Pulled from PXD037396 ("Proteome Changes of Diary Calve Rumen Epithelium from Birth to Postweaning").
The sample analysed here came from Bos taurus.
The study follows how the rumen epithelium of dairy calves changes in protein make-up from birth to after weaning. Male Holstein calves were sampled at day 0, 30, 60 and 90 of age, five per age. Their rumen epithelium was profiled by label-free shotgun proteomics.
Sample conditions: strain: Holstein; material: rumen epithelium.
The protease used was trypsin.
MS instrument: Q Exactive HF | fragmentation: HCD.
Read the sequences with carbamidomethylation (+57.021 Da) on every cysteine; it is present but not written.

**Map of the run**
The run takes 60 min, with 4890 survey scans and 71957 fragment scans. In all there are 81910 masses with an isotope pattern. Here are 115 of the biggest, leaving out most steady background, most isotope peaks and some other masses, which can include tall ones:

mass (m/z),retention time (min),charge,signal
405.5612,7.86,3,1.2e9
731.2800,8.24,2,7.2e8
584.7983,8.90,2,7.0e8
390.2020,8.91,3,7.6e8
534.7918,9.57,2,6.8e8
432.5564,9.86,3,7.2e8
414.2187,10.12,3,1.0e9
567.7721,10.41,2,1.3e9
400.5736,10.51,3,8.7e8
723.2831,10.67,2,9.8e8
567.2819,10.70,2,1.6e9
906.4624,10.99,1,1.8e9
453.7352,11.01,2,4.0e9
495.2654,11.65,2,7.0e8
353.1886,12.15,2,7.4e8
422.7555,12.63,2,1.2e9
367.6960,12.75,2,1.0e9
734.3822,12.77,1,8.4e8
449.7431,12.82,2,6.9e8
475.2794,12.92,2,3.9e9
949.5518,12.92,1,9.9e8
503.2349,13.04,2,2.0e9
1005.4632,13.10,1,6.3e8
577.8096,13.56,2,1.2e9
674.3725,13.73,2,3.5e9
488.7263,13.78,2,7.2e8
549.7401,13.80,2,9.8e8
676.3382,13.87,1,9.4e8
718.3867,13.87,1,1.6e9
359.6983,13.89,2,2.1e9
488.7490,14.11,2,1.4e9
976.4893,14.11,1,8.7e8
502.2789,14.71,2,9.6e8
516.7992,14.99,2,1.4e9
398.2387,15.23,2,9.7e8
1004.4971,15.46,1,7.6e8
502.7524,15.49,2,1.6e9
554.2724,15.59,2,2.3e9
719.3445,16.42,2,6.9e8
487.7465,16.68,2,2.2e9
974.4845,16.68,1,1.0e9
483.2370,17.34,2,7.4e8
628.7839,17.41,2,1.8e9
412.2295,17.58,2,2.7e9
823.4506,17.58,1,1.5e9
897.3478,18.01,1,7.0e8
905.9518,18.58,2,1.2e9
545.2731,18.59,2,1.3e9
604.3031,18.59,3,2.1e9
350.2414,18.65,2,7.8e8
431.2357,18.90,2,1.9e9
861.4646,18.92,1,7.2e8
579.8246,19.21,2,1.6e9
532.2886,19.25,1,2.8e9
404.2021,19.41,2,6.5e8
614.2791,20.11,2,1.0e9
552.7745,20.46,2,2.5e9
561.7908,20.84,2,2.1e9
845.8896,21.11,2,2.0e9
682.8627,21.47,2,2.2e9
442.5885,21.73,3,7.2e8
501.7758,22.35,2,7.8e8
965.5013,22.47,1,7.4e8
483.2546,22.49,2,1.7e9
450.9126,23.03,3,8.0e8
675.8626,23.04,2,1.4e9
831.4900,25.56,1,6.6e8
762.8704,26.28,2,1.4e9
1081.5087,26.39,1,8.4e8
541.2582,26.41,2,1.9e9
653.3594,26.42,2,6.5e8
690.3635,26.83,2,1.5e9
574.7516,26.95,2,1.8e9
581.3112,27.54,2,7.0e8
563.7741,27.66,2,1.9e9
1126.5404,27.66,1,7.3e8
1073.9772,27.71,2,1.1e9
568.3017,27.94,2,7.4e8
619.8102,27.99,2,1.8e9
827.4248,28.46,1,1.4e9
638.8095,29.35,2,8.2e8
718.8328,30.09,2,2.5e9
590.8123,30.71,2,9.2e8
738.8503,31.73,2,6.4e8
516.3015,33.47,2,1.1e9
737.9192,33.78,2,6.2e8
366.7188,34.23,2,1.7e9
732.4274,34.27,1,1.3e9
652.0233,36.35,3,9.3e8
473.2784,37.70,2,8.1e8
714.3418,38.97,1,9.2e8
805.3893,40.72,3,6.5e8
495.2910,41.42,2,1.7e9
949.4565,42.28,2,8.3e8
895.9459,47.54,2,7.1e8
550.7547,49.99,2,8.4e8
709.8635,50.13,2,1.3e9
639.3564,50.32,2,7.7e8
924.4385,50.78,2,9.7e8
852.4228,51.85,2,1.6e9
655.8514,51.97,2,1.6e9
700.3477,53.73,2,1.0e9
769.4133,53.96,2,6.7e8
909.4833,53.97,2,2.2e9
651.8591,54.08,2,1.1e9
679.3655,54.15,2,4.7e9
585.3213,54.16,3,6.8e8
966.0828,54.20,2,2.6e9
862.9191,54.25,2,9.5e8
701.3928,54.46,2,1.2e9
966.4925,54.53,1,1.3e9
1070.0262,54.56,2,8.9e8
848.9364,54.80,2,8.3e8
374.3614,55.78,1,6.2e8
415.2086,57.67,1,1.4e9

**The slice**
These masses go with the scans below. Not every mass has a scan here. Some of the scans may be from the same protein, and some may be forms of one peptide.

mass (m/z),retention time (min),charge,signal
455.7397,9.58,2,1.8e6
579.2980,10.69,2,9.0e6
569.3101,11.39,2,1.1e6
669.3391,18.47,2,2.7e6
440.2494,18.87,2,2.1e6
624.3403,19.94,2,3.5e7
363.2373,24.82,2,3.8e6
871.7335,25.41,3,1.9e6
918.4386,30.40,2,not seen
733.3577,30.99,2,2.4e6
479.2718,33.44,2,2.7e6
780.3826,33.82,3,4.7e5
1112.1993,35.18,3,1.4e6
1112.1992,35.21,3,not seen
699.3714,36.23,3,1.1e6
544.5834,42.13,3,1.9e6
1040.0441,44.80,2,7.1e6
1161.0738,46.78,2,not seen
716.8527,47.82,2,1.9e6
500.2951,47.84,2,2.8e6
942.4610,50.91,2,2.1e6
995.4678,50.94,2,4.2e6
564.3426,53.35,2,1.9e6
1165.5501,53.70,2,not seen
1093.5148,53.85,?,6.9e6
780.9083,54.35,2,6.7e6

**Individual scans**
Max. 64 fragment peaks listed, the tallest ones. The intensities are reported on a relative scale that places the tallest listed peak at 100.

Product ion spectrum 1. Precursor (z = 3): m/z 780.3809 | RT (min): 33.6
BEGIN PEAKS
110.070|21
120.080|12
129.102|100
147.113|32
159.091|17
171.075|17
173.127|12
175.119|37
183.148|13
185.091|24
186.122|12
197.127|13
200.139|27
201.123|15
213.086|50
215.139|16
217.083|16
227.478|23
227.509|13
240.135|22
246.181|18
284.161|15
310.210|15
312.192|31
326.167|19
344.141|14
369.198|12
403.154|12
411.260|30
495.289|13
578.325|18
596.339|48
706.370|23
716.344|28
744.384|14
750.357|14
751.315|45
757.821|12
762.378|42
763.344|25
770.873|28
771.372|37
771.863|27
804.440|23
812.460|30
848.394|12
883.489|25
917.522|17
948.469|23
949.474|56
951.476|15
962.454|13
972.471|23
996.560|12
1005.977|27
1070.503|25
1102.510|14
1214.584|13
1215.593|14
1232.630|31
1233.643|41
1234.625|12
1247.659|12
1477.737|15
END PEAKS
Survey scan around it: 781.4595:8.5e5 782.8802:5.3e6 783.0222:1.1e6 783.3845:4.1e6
Plausible peptides:
  AKESWEMSSEEKLEQSTIVK (90%)
Protein: Peptidyl-prolyl cis-trans isomerase FKBP4 (FKBP4, Q9TRY0)
Annotated peaks:
129.102: y(1)-H2O
147.113: y(1)
159.091: Imm-W
200.139: b(2)
246.181: y(2)
804.440: y(7)
917.522: y(8)
962.454: y(16) 2+
1005.977: y(17) 2+
1070.503: y(18) 2+
1477.737: y(13)

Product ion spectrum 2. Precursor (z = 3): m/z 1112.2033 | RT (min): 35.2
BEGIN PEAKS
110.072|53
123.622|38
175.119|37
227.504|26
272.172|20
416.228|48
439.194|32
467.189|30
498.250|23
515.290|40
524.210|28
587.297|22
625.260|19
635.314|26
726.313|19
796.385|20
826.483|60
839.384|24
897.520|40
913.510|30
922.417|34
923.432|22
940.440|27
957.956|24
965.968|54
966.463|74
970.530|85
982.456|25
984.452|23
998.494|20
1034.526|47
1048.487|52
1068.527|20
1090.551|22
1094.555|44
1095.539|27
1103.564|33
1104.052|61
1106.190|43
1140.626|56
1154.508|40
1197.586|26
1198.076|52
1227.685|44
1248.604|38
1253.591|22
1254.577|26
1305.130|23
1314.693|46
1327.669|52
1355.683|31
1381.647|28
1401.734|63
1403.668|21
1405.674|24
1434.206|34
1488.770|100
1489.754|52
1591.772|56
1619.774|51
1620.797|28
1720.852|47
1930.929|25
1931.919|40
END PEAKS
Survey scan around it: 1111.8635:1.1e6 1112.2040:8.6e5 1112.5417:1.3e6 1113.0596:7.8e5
Plausible peptides:
  VDDHGTTLTPAASHPNQPLQVGDEAFHWHR via the M+1 peak (75%)
  VDDHGTTLTPAASHPN[Deamidated]QPLQVGDEAFHWHR (15%)
  VDDHGTTLTPAASHPNQ[Deamidated]PLQVGDEAFHWHR (10%)
Either deamidation, or the instrument picked a heavier isotope.
Protein: Sad1 and UNC84 domain containing 1 (SUN1, A0AAA9U142)
Annotated peaks for the leading candidate:
110.072: Imm-H
175.119: y(1)
439.194: a(4)
467.189: b(4)
498.250: y(3)
524.210: b(5)
625.260: b(6)
635.314: y(4)
726.313: b(7)
796.385: y(13) 2+
839.384: b(8)
922.417: b(9)-H2O
940.440: b(9)
965.968: y(16) 2+
966.463: y(16) 2+ isotope
982.456: y(7)
1090.551: b(21) 2+
1106.190: precursor-NH3 3+
1154.508: y(9)
1197.586: y(21) 2+
1248.604: b(13)-H2O
1253.591: y(10)
1381.647: y(11)
1403.668: b(14)
1405.674: y(25) 2+
1434.206: y(26) 2+
1591.772: y(13)
1930.929: y(16)
1931.919: y(16) isotope

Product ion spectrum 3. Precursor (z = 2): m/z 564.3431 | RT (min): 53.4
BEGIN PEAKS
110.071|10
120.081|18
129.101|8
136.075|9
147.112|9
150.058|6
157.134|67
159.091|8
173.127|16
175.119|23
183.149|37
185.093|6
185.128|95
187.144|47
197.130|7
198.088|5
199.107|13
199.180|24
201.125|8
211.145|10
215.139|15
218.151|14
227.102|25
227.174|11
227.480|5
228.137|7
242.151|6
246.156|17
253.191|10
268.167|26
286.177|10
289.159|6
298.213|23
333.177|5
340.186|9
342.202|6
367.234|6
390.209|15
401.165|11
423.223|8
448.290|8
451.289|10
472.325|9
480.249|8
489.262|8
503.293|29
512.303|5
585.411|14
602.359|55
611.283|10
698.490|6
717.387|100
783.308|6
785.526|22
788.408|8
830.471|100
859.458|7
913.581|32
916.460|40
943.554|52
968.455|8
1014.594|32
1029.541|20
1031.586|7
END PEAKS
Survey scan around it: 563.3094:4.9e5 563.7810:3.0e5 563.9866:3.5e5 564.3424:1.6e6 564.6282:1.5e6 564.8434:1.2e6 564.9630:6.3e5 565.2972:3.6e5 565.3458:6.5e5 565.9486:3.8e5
Plausible peptides:
  IAILDVLTNR (99%)
Protein: Annexin A9 (ANXA9, Q3ZC08)
Annotated peaks:
157.134: a(2)
175.119: y(1)
185.128: b(2)
187.144: LT-CO internal
197.130: LT-H2O internal
199.180: IL-CO internal
215.139: LT internal
227.174: IL internal
289.159: y(2)
298.213: b(3)
342.202: ILD internal
390.209: y(3)
503.293: y(4)
602.359: y(5)
717.387: y(6)
830.471: y(7)
943.554: y(8)
1014.594: y(9)

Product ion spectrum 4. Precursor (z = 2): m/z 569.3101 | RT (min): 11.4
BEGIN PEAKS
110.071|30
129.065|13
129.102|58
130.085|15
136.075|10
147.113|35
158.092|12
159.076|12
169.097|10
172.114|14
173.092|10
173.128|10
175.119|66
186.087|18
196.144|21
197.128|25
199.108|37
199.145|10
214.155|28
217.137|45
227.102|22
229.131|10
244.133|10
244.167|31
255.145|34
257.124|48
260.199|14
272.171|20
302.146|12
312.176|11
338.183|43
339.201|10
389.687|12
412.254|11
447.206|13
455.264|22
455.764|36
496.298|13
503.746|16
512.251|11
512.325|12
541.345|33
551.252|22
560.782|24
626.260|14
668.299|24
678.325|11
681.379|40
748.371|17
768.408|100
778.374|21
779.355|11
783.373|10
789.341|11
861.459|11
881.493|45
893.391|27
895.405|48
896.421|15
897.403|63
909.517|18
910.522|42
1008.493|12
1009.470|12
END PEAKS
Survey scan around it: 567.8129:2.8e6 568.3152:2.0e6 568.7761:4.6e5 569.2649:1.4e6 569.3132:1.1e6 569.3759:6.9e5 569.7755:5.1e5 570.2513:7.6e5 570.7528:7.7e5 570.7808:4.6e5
Plausible peptides:
  AGQLSGQALHR (99%)
Protein: Sad1 and UNC84 domain containing 1 (SUN1, A0AAA9U142)
Annotated peaks:
110.071: Imm-H
129.065: b(2)
158.092: y(1)-NH3
175.119: y(1)
229.131: a(3)
257.124: b(3)
312.176: y(2)
496.298: y(4)
681.379: y(6)
768.408: y(7)
881.493: y(8)

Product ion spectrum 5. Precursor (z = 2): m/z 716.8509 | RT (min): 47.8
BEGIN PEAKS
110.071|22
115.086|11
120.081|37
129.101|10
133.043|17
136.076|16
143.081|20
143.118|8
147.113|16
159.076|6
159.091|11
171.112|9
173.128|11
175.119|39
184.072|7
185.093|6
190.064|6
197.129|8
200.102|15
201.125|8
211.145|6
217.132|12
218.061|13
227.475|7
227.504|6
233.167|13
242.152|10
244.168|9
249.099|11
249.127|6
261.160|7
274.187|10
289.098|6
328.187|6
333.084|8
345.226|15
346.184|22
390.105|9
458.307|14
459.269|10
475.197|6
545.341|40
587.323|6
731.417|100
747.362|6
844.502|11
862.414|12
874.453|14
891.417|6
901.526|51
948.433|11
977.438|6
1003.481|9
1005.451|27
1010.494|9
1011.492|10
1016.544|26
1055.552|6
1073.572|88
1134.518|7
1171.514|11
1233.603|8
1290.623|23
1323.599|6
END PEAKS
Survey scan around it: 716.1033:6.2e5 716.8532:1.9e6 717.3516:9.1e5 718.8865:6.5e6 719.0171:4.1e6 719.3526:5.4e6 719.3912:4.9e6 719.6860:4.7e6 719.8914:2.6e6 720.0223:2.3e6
Plausible peptides:
  AAGCGDGIWSLAVR (99%)
Protein: Sad1 and UNC84 domain containing 1 (SUN1, A0AAA9U142)
Annotated peaks:
115.086: a(2)
133.043: Imm-C(cam)
143.081: b(2)
143.118: GI-CO internal
159.091: Imm-W
171.112: GI internal
173.128: SL-CO internal
175.119: y(1)
200.102: b(3)
201.125: SL internal
274.187: y(2)
289.098: AGC internal
333.084: CGD internal
345.226: y(3)
390.105: GCGD internal
458.307: y(4)
545.341: y(5)
731.417: y(6)
844.502: y(7)
901.526: y(8)
1016.544: y(9)
1055.552: y(10)-H2O
1073.572: y(10)
1233.603: y(11)
1290.623: y(12)
Probably co-isolated: LQSSSASYGGGFGGGSCQLGGGR/3 at m/z 716.32, with b(2) 242.152, y(4) 346.184, y(5) 459.269, y(6) 587.323, y(10) 948.433, y(11) 1005.451

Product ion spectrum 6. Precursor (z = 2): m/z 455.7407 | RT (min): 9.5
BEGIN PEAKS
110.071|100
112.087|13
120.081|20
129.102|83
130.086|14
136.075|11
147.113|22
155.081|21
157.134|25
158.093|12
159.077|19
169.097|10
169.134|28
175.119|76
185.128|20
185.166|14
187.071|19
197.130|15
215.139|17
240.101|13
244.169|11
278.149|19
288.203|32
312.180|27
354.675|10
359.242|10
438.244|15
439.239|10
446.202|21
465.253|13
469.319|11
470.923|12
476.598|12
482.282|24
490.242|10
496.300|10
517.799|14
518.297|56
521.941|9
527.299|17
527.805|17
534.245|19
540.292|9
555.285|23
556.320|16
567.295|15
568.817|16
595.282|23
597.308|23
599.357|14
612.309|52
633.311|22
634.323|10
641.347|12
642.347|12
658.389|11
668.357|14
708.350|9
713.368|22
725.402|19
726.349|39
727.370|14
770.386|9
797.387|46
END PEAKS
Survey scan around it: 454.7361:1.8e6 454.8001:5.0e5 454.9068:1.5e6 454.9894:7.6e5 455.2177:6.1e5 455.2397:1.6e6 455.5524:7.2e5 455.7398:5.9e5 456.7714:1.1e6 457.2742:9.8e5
Plausible peptides:
  LAEDGHLR (99%)
Protein: Sad1 and UNC84 domain containing 1 (SUN1, A0AAA9U142)
Annotated peaks:
110.071: Imm-H
112.087: Imm-R-NH3
157.134: a(2)
158.093: y(1)-NH3
175.119: y(1)
185.128: b(2)
288.203: y(2)
354.675: y(6)-H2O 2+
465.253: y(4)-NH3
482.282: y(4)
597.308: y(5)
726.349: y(6)
797.387: y(7)

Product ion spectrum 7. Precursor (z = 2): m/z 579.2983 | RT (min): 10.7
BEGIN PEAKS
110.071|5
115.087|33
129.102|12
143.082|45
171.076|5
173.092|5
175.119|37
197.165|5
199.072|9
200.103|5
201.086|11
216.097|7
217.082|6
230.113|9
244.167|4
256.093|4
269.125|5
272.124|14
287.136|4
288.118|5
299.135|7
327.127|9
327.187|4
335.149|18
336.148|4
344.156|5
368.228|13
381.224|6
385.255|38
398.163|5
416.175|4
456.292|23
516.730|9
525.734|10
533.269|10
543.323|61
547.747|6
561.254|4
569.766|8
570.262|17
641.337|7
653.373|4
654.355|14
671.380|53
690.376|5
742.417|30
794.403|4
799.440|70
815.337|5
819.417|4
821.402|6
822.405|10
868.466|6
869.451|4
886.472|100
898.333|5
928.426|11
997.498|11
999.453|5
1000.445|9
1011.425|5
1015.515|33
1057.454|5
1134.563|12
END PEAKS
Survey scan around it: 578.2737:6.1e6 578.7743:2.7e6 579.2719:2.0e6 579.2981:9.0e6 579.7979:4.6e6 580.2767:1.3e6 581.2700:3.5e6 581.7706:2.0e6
Plausible peptides:
  AAESGAQSAPLR (99%)
Protein: Peptidyl-prolyl cis-trans isomerase FKBP4 (FKBP4, Q9TRY0)
Annotated peaks:
115.087: a(2)
143.082: b(2)
173.092: AE-CO internal
175.119: y(1)
199.072: ES-H2O internal
200.103: AQ internal
201.086: AE internal
216.097: QS internal
217.082: ES internal
269.125: AQS-H2O internal
272.124: b(3)
287.136: AQS internal
288.118: AES internal
327.187: y(6)-H2O 2+
344.156: SGAQ internal
368.228: y(3)-NH3
385.255: y(3)
398.163: b(5)-H2O
416.175: b(5)
456.292: y(4)
543.323: y(5)
653.373: y(6)-H2O
654.355: y(6)-NH3
671.380: y(6)
742.417: y(7)
799.440: y(8)
868.466: y(9)-H2O
869.451: y(9)-NH3
886.472: y(9)
997.498: y(10)-H2O
1015.515: y(10)

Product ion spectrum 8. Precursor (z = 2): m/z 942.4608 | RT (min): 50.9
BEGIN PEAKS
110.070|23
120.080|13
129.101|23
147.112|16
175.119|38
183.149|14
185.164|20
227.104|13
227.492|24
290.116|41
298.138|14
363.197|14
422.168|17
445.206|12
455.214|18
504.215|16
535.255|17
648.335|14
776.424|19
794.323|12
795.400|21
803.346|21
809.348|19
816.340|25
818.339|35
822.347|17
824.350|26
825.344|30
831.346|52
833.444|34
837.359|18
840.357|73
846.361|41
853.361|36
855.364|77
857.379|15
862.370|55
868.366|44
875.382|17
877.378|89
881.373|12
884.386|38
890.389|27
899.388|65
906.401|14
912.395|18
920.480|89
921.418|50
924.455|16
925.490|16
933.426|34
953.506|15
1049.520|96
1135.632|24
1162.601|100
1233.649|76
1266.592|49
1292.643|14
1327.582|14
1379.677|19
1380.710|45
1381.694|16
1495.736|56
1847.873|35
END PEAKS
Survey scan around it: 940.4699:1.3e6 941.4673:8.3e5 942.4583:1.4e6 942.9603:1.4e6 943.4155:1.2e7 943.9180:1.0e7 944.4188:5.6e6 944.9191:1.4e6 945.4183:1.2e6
Plausible peptides:
  TGMVDFALESGGGSVLSTR (99%)
Protein: Sad1 and UNC84 domain containing 1 (SUN1, A0AAA9U142)
Annotated peaks:
120.080: Imm-F
175.119: y(1)
290.116: b(3)
363.197: y(3)
504.215: b(5)
776.424: y(8)
833.444: y(9)
920.480: y(10)
1049.520: y(11)
1162.601: y(12)
1233.649: y(13)
1380.710: y(14)
1495.736: y(15)

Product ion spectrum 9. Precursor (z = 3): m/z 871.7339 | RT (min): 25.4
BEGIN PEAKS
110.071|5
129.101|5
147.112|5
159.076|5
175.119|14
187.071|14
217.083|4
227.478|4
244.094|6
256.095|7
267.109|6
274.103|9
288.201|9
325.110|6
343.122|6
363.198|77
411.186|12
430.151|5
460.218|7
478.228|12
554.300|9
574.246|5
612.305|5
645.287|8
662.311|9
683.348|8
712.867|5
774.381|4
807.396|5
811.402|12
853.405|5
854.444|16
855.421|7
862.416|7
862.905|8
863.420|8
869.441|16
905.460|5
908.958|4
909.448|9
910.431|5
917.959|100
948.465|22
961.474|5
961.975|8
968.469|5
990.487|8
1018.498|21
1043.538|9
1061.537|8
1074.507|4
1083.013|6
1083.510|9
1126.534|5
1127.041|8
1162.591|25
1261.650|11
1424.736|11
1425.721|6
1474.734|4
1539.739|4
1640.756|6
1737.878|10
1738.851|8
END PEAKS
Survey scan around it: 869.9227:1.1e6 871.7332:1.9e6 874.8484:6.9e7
Plausible peptides:
  ADSSSEGGSPPTDYVTLHQEHELR via the M+1 peak (99%)
Protein: Sad1 and UNC84 domain containing 1 (SUN1, A0AAA9U142)
Annotated peaks:
110.071: Imm-H
159.076: a(2)
175.119: y(1)
187.071: b(2)
217.083: SE internal
244.094: EGG internal
256.095: b(3)-H2O
267.109: EH internal
274.103: b(3)
288.201: y(2)
343.122: b(4)-H2O
411.186: PPTD internal
430.151: b(5)-H2O
554.300: y(4)
683.348: y(5)
712.867: y(11) 2+
811.402: y(6)
869.441: y(14) 2+
908.958: y(15)-H2O 2+
909.448: y(15)-NH3 2+
917.959: y(15) 2+
948.465: y(7)
961.474: y(16) 2+
961.975: y(16) 2+ isotope
1018.498: y(18) 2+
1043.538: y(8)-H2O
1061.537: y(8)
1074.507: y(19)-NH3 2+
1083.013: y(19) 2+
1083.510: y(19) 2+ isotope
1126.534: y(20) 2+
1127.041: y(20) 2+ isotope
1162.591: y(9)
1261.650: y(10)
1424.736: y(11)
1539.739: y(12)
1737.878: y(14)

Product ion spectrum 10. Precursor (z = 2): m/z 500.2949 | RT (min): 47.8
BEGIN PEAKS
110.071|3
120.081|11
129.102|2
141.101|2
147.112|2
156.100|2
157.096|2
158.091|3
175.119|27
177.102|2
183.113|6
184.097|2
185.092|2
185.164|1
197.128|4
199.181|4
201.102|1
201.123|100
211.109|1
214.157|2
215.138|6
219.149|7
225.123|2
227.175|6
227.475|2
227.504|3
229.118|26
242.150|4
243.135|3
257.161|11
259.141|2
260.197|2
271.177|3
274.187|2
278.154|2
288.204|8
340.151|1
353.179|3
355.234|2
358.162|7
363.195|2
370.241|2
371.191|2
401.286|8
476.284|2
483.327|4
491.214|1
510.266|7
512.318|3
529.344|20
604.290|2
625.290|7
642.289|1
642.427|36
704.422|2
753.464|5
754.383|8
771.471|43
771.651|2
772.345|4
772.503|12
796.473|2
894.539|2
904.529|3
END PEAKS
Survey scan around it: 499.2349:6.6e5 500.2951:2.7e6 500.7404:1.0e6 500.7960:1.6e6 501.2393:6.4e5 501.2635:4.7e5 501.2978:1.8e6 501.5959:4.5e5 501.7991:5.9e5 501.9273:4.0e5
Plausible peptides:
  DLELQILR (95%)
Protein: Sad1 and UNC84 domain containing 1 (SUN1, A0AAA9U142)
Annotated peaks:
158.091: y(1)-NH3
175.119: y(1)
199.181: IL-CO internal
201.123: a(2)
211.109: b(2)-H2O
215.138: LE-CO internal
225.123: LE-H2O internal
227.175: IL internal
229.118: b(2)
242.150: LQ internal
243.135: LE internal
271.177: y(2)-NH3
288.204: y(2)
340.151: b(3)-H2O
353.179: ELQ-H2O internal
355.234: LQI internal
358.162: b(3)
371.191: ELQ internal
401.286: y(3)
512.318: y(4)-NH3
529.344: y(4)
642.427: y(5)
753.464: y(6)-H2O
771.471: y(6)

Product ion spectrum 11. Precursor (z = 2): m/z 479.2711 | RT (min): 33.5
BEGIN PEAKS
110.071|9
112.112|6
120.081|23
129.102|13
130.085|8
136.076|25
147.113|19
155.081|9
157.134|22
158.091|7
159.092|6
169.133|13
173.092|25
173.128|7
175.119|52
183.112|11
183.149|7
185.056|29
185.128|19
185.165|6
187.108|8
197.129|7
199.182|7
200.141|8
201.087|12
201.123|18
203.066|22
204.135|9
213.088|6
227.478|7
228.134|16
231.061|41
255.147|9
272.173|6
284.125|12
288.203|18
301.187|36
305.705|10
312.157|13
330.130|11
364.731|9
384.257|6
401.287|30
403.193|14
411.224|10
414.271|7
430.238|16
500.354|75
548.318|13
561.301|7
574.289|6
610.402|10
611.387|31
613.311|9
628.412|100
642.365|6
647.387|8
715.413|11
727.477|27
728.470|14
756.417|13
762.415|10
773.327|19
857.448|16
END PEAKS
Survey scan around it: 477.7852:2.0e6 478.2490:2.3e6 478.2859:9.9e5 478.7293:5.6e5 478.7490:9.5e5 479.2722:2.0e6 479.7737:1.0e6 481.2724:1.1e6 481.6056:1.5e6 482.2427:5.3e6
Plausible peptides:
  DDVQVLLR (99%)
Protein: Sad1 and UNC84 domain containing 1 (SUN1, A0AAA9U142)
Annotated peaks:
158.091: y(1)-NH3
175.119: y(1)
203.066: a(2)
231.061: b(2)
288.203: y(2)
330.130: b(3)
384.257: y(3)-NH3
401.287: y(3)
500.354: y(4)
611.387: y(5)-NH3
628.412: y(5)
727.477: y(6)

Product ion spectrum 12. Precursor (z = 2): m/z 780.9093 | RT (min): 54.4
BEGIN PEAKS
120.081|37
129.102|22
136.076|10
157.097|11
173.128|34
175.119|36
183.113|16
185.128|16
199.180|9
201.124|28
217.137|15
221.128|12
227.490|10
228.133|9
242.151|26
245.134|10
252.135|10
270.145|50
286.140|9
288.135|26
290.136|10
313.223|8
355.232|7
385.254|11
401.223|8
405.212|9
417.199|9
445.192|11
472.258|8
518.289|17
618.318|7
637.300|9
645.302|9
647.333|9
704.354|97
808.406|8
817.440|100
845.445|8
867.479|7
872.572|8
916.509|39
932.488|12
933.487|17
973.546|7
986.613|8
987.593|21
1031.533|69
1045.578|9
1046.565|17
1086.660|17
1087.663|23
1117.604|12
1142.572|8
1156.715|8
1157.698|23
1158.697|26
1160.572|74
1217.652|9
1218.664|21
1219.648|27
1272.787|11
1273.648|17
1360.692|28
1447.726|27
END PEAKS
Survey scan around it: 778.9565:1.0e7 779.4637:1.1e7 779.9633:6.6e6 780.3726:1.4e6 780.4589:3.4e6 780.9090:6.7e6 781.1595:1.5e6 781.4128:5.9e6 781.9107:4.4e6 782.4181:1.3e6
Plausible peptides:
  ISSLEDVLGELTER (99%)
Protein: Sad1 and UNC84 domain containing 1 (SUN1, A0AAA9U142)
Annotated peaks:
173.128: a(2)
175.119: y(1)
183.113: b(2)-H2O
201.124: b(2)
270.145: b(3)-H2O
405.212: y(3)
417.199: SSLE internal
445.192: SLED internal
518.289: y(4)
645.302: b(6)
647.333: y(5)
704.354: y(6)
817.440: y(7)
916.509: y(8)
1031.533: y(9)
1142.572: y(10)-H2O
1160.572: y(10)
1273.648: y(11)
1360.692: y(12)
1447.726: y(13)

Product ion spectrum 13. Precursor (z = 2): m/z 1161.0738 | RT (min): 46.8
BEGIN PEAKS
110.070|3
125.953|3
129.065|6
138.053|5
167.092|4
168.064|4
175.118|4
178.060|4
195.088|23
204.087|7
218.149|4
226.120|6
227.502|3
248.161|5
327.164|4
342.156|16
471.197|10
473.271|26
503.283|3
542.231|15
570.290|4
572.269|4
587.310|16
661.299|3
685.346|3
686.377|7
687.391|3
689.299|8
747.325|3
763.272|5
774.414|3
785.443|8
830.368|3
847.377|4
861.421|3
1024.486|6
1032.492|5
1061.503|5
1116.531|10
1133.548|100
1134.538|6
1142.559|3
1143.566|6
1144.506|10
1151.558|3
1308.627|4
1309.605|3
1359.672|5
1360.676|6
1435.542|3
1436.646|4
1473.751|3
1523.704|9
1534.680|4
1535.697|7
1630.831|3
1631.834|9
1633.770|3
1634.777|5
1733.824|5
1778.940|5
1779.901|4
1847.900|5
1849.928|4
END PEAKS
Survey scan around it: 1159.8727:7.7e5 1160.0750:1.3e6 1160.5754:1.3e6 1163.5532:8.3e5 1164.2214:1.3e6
Plausible peptides:
  SLNQEIISQFHYSAAEGDIAK (90%)
Protein: NAD-capped RNA hydrolase NUDT12 (NUDT12, Q29RH3)
Annotated peaks:
110.070: Imm-H
218.149: y(2)
503.283: y(5)
572.269: b(5)
685.346: b(6)
774.414: y(8)
861.421: y(9)
1024.486: y(10)
1143.566: b(10)-NH3
1144.506: y(11)-NH3
1308.627: y(12)
1523.704: y(14)
Probably co-isolated: GHFEAFGTLTDCVVVVNPQTK/2 at m/z 1160.08, with b(2) 195.088, y(2) 248.161, b(3) 342.156, b(4) 471.197, y(4) 473.271, b(5) 542.231, y(5) 587.310, y(6) 686.377, b(6) 689.299, b(8) 847.377, b(10) 1061.503, b(15) 1633.770

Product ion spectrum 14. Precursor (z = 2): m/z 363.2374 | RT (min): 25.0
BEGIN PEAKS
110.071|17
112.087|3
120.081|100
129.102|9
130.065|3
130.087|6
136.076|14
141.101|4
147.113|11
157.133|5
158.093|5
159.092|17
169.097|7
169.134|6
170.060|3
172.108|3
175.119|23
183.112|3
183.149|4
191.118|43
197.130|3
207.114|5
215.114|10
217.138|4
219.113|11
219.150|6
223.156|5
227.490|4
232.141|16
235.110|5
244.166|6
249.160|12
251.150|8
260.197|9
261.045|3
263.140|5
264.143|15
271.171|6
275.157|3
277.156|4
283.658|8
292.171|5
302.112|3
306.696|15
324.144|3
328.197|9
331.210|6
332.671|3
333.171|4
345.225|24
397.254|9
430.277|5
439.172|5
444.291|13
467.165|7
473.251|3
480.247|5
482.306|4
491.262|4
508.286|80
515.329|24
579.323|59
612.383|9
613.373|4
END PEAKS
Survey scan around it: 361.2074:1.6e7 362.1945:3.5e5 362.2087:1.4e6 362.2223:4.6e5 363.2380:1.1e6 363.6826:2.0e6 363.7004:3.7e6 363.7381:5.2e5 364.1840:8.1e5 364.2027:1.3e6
Plausible peptides:
  LPALVGR (98%)
Protein: Sad1 and UNC84 domain containing 1 (SUN1, A0AAA9U142)
Annotated peaks:
112.087: Imm-R-NH3
158.093: y(1)-NH3
175.119: y(1)
183.149: a(2)
215.114: y(2)-NH3
232.141: y(2)
306.696: y(6) 2+
331.210: y(3)
444.291: y(4)
515.329: y(5)
612.383: y(6)

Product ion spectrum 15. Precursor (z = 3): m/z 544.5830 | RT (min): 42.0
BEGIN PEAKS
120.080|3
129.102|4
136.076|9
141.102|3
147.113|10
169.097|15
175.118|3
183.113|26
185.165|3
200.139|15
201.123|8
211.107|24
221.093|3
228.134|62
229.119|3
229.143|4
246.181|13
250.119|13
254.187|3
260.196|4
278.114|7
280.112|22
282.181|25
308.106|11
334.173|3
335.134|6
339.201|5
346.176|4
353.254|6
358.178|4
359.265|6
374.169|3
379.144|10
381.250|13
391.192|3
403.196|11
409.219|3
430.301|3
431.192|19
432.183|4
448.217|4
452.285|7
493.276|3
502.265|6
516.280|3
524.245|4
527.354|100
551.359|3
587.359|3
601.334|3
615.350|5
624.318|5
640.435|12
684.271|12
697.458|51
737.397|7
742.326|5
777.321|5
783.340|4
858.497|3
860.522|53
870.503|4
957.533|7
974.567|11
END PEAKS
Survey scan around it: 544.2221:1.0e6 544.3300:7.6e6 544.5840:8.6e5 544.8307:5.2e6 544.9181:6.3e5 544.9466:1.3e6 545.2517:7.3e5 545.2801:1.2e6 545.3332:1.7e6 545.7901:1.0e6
Plausible peptides:
  VDHFWGLDDDGDLK (90%)
Protein: Sad1 and UNC84 domain containing 1 (SUN1, A0AAA9U142)
Annotated peaks:
120.080: Imm-F
129.102: y(1)-H2O
147.113: y(1)
250.119: b(4) 2+
260.196: y(2)
742.326: b(6)
777.321: y(7)
Probably co-isolated: LNYGIPAIVK/2 at m/z 544.33, with b(2) 228.134, y(2) 246.181, y(3) 359.265, y(4) 430.301, b(4) 448.217, y(5) 527.354, y(6) 640.435, y(7) 697.458, y(8) 860.522, y(9) 974.567

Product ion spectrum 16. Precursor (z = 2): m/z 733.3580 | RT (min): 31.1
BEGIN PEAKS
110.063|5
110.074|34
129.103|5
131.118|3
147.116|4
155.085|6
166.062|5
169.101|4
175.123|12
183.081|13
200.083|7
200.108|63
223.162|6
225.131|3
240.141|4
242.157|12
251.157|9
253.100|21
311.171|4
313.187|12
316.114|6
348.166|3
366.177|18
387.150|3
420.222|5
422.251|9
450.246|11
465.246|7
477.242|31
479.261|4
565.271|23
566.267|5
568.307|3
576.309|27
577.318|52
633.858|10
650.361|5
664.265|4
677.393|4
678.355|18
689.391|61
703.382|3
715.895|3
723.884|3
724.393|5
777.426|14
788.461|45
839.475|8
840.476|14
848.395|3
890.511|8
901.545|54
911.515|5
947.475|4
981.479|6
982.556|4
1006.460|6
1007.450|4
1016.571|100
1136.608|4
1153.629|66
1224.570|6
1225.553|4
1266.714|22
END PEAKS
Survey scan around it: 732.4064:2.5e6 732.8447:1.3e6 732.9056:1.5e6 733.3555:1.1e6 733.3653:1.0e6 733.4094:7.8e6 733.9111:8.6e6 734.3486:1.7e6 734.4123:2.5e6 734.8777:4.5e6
Plausible peptides:
  LQAFSAAIENCNK (90%)
Protein: Peptidyl-prolyl cis-trans isomerase FKBP4 (FKBP4, Q9TRY0)
Annotated peaks:
129.103: y(1)-H2O
313.187: b(3)
664.265: y(5)
848.395: y(7)
1006.460: y(9)
1224.570: y(11)

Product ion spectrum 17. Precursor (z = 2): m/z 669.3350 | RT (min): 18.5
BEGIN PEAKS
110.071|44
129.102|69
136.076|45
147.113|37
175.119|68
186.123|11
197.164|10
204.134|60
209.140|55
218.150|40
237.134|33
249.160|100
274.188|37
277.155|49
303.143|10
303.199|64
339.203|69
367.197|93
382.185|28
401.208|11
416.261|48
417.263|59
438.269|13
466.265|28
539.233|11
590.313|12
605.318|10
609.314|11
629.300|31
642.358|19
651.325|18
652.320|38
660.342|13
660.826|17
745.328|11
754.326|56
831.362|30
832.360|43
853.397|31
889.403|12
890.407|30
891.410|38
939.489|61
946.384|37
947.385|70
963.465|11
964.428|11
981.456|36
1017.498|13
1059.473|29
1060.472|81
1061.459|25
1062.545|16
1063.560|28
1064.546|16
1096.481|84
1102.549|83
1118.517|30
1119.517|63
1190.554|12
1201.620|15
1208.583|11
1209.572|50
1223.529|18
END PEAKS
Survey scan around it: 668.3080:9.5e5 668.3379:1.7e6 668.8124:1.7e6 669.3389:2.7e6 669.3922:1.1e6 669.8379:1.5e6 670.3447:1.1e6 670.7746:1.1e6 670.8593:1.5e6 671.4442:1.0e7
Plausible peptides:
  KLDQVSQFGCR (99%)
Protein: Protein O-GlcNAcase (OGA, E1BQ16)
Annotated peaks:
175.119: y(1)
339.203: b(3)-H2O
539.233: y(4)
660.826: precursor-NH3 2+
754.326: y(6)
853.397: y(7)
964.428: y(8)-NH3
981.456: y(8)
1096.481: y(9)
1209.572: y(10)

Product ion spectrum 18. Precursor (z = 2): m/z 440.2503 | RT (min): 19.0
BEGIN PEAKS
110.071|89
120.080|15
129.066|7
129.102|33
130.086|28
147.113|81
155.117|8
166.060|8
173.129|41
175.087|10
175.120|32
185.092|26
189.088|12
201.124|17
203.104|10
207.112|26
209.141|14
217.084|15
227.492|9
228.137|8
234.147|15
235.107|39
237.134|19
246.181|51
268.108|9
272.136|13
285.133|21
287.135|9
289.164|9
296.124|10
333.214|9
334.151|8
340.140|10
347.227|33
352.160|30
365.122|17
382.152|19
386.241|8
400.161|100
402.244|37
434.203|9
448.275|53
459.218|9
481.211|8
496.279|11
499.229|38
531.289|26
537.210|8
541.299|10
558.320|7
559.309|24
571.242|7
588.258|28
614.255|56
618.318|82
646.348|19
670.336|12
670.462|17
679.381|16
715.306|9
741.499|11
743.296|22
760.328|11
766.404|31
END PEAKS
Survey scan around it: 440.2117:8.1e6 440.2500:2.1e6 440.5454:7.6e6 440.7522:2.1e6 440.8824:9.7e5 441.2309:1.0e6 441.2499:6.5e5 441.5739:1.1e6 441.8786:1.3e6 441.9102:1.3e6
Plausible peptides:
  LSAQFVSK (99%)
Protein: Sad1 and UNC84 domain containing 1 (SUN1, A0AAA9U142)
Annotated peaks:
120.080: Imm-F
129.102: y(1)-H2O
130.086: y(1)-NH3
147.113: y(1)
173.129: a(2)
201.124: b(2)
234.147: y(2)
333.214: y(3)
646.348: b(6)
679.381: y(6)
766.404: y(7)

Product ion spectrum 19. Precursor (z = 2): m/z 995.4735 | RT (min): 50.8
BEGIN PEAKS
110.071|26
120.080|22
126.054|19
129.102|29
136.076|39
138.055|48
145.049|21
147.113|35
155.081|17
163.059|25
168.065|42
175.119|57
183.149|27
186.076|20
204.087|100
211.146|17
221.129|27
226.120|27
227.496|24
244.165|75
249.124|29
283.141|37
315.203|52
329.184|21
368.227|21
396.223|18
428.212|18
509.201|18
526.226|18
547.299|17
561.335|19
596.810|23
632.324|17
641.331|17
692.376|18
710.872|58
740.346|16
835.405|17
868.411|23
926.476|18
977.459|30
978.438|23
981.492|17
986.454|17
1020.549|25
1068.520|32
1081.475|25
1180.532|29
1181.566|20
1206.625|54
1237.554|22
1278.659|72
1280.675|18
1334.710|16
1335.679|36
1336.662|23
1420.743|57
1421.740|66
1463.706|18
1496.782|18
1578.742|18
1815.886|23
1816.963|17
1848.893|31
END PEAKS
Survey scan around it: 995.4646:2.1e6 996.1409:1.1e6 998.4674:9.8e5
Plausible peptides:
  FTYDQEGESLQMFVAPK (90%)
Protein: Sad1 and UNC84 domain containing 1 (SUN1, A0AAA9U142)
Annotated peaks:
120.080: Imm-F
129.102: y(1)-H2O
136.076: Imm-Y
147.113: y(1)
221.129: a(2)
244.165: y(2)
249.124: b(2)
315.203: y(3)
329.184: SLQ internal
509.201: b(4)-H2O
561.335: y(5)
692.376: y(6)
986.454: precursor-H2O 2+
1020.549: y(9)
1206.625: y(11)
1335.679: y(12)
1463.706: y(13)
1578.742: y(14)

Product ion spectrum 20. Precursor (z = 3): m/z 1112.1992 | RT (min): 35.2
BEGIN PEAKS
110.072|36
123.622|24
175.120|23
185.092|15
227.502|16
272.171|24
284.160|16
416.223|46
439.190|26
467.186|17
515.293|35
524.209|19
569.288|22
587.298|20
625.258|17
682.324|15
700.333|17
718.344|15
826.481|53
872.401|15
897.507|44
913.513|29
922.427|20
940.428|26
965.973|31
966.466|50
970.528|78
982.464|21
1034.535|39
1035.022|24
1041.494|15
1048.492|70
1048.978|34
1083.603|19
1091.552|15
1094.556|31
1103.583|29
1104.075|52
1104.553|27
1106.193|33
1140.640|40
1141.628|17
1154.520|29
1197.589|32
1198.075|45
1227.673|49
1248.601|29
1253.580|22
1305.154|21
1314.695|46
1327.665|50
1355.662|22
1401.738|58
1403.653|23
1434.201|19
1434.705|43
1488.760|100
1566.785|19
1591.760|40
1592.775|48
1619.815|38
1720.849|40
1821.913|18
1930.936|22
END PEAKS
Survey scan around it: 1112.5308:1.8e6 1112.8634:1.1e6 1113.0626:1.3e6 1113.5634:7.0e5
Plausible peptides:
  VDDHGTTLTPAASHPN[Deamidated]QPLQVGDEAFHWHR (60%)
  VDDHGTTLTPAASHPNQ[Deamidated]PLQVGDEAFHWHR (25%)
Protein: Sad1 and UNC84 domain containing 1 (SUN1, A0AAA9U142)
Annotated peaks for the leading candidate:
110.072: Imm-H
175.120: y(1)
467.186: b(4)
524.209: b(5)
625.258: b(6)
682.324: y(11)-H2O 2+
872.401: b(17) 2+
922.427: b(9)-H2O
940.428: b(9)
966.466: y(16) 2+
982.464: y(7)
1041.494: b(20) 2+
1106.193: precursor-H2O 3+
1154.520: y(9)
1198.075: y(21) 2+
1248.601: y(22) 2+
1253.580: y(10)
1305.154: y(23) 2+
1355.662: y(24) 2+
1403.653: b(14)
1434.705: y(26) 2+
1591.760: y(13)
1592.775: y(13) isotope

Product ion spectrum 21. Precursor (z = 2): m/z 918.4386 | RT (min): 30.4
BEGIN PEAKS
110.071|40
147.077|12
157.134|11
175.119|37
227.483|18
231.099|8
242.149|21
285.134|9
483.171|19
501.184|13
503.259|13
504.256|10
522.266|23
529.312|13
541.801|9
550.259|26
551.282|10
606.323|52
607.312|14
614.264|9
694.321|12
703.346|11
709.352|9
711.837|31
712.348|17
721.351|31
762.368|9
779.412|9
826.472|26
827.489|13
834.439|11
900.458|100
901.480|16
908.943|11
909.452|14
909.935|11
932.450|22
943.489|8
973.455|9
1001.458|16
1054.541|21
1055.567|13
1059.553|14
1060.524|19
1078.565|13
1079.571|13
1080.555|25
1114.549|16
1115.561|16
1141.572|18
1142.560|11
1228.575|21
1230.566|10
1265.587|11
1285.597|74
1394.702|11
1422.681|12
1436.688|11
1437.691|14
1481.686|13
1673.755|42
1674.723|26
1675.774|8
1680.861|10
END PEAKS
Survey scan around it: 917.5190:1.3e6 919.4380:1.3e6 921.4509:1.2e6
Plausible peptides:
  ALGLDTGQQQDAQEFSK (50%)
Protein: Ubiquitin carboxyl-terminal hydrolase 48 (USP48, A0AAA9TUA9), if the peptide is right
Annotated peaks:
157.134: a(2)
242.149: b(3)
709.352: y(6)
909.452: precursor-H2O 2+
909.935: precursor-NH3 2+
1265.587: y(11)

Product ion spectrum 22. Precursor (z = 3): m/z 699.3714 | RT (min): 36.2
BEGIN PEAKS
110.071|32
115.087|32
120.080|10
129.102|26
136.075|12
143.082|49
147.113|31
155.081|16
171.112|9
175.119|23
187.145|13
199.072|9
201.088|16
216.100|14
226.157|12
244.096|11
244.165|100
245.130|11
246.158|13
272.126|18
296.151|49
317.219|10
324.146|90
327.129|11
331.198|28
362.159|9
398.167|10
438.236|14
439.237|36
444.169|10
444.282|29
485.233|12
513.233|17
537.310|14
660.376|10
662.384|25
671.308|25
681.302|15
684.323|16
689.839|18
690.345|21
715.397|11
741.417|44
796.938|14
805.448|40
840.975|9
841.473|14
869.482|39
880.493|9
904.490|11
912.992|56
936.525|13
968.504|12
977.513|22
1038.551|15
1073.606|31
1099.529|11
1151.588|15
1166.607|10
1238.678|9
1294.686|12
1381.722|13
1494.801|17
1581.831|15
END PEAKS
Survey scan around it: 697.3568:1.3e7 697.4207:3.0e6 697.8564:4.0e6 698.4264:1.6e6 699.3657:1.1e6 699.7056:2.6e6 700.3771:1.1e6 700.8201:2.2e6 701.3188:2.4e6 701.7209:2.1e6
Plausible peptides:
  AAESGAQSAPLRLEGVDISPK (99%)
Protein: Peptidyl-prolyl cis-trans isomerase FKBP4 (FKBP4, Q9TRY0)
Annotated peaks:
115.087: a(2)
129.102: y(1)-H2O
143.082: b(2)
147.113: y(1)
201.088: AE internal
216.100: QS internal
226.157: y(2)-H2O
244.165: y(2)
272.126: b(3)
331.198: y(3)
398.167: b(5)-H2O
444.282: y(4)
662.384: y(12) 2+
715.397: y(7)
741.417: y(14) 2+
796.938: y(15)-NH3 2+
805.448: y(15) 2+
840.975: y(16) 2+
841.473: y(16) 2+ isotope
869.482: y(17) 2+
904.490: y(18)-NH3 2+
912.992: y(18) 2+
968.504: y(19)-H2O 2+
977.513: y(19) 2+
1381.722: b(14)

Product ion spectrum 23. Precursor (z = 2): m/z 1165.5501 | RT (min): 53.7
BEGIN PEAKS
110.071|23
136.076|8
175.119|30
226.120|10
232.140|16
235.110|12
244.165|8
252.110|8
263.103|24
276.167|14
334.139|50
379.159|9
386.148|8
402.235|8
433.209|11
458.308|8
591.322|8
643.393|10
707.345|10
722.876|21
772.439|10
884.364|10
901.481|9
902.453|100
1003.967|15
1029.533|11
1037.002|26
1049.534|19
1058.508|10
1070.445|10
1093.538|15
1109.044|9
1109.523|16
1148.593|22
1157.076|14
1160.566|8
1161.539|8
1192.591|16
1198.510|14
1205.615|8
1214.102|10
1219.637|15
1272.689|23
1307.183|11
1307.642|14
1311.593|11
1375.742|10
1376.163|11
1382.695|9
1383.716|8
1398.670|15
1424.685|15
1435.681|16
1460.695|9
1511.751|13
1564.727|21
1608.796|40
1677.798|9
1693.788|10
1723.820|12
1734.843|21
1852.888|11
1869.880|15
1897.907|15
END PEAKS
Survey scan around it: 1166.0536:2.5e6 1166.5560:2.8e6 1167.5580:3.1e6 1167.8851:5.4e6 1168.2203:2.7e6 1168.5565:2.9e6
Plausible peptides:
  DFAVYGLENEYQEEGQLLGR (99%)
Protein: Sad1 and UNC84 domain containing 1 (SUN1, A0AAA9U142)
Annotated peaks:
136.076: Imm-Y
175.119: y(1)
232.140: y(2)
235.110: a(2)
263.103: b(2)
334.139: b(3)
433.209: b(4)
458.308: y(4)
643.393: y(6)
772.439: y(7)
901.481: y(8)
1029.533: y(9)
1192.591: y(10)
1435.681: y(12)
1564.727: y(13)
1677.798: y(14)
1734.843: y(15)
1897.907: y(16)

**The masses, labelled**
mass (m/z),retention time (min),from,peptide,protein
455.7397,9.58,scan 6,LAEDGHLR,SUN1
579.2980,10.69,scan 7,AAESGAQSAPLR,FKBP4
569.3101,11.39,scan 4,AGQLSGQALHR,SUN1
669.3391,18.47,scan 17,KLDQVSQFGCR,OGA
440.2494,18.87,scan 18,LSAQFVSK,SUN1
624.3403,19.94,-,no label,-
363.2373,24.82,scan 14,LPALVGR,SUN1
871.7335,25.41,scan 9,ADSSSEGGSPPTDYVTLHQEHELR via the M+1 peak,SUN1
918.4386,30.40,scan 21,ALGLDTGQQQDAQEFSK (only a guess),"USP48, if the peptide is right"
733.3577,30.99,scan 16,LQAFSAAIENCNK,FKBP4
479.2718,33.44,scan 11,DDVQVLLR,SUN1
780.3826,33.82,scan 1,AKESWEMSSEEKLEQSTIVK,FKBP4
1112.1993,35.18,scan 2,VDDHGTTLTPAASHPNQPLQVGDEAFHWHR via the M+1 peak (uncertain),SUN1
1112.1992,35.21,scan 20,VDDHGTTLTPAASHPN[Deamidated]QPLQVGDEAFHWHR (uncertain),SUN1
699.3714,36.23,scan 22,AAESGAQSAPLRLEGVDISPK,FKBP4
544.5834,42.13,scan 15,VDHFWGLDDDGDLK,SUN1
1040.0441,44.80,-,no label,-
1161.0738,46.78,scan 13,SLNQEIISQFHYSAAEGDIAK,NUDT12
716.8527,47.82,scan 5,AAGCGDGIWSLAVR,SUN1
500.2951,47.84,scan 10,DLELQILR,SUN1
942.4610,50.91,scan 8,TGMVDFALESGGGSVLSTR,SUN1
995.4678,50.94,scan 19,FTYDQEGESLQMFVAPK,SUN1
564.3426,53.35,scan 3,IAILDVLTNR,ANXA9
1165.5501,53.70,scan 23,DFAVYGLENEYQEEGQLLGR,SUN1
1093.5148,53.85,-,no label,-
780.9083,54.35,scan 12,ISSLEDVLGELTER,SUN1

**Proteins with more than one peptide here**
- Scans 1, 7, 16 and 22: 4 peptides of Peptidyl-prolyl cis-trans isomerase FKBP4 (FKBP4, Q9TRY0). These scans cover residues 8-28, 255-274 and 332-344 of its 459 residues.
- Scans 2, 4, 5, 6, 8, 9, 10, 11, 12, 14, 15, 18, 19, 20 and 23: 14 peptides of Sad1 and UNC84 domain containing 1 (SUN1, A0AAA9U142). These scans cover residues 133-146, 209-222, 282-289, 329-339, 443-472, 511-548, 573-579, 639-662, 713-731 and 814-850 of its 886 residues.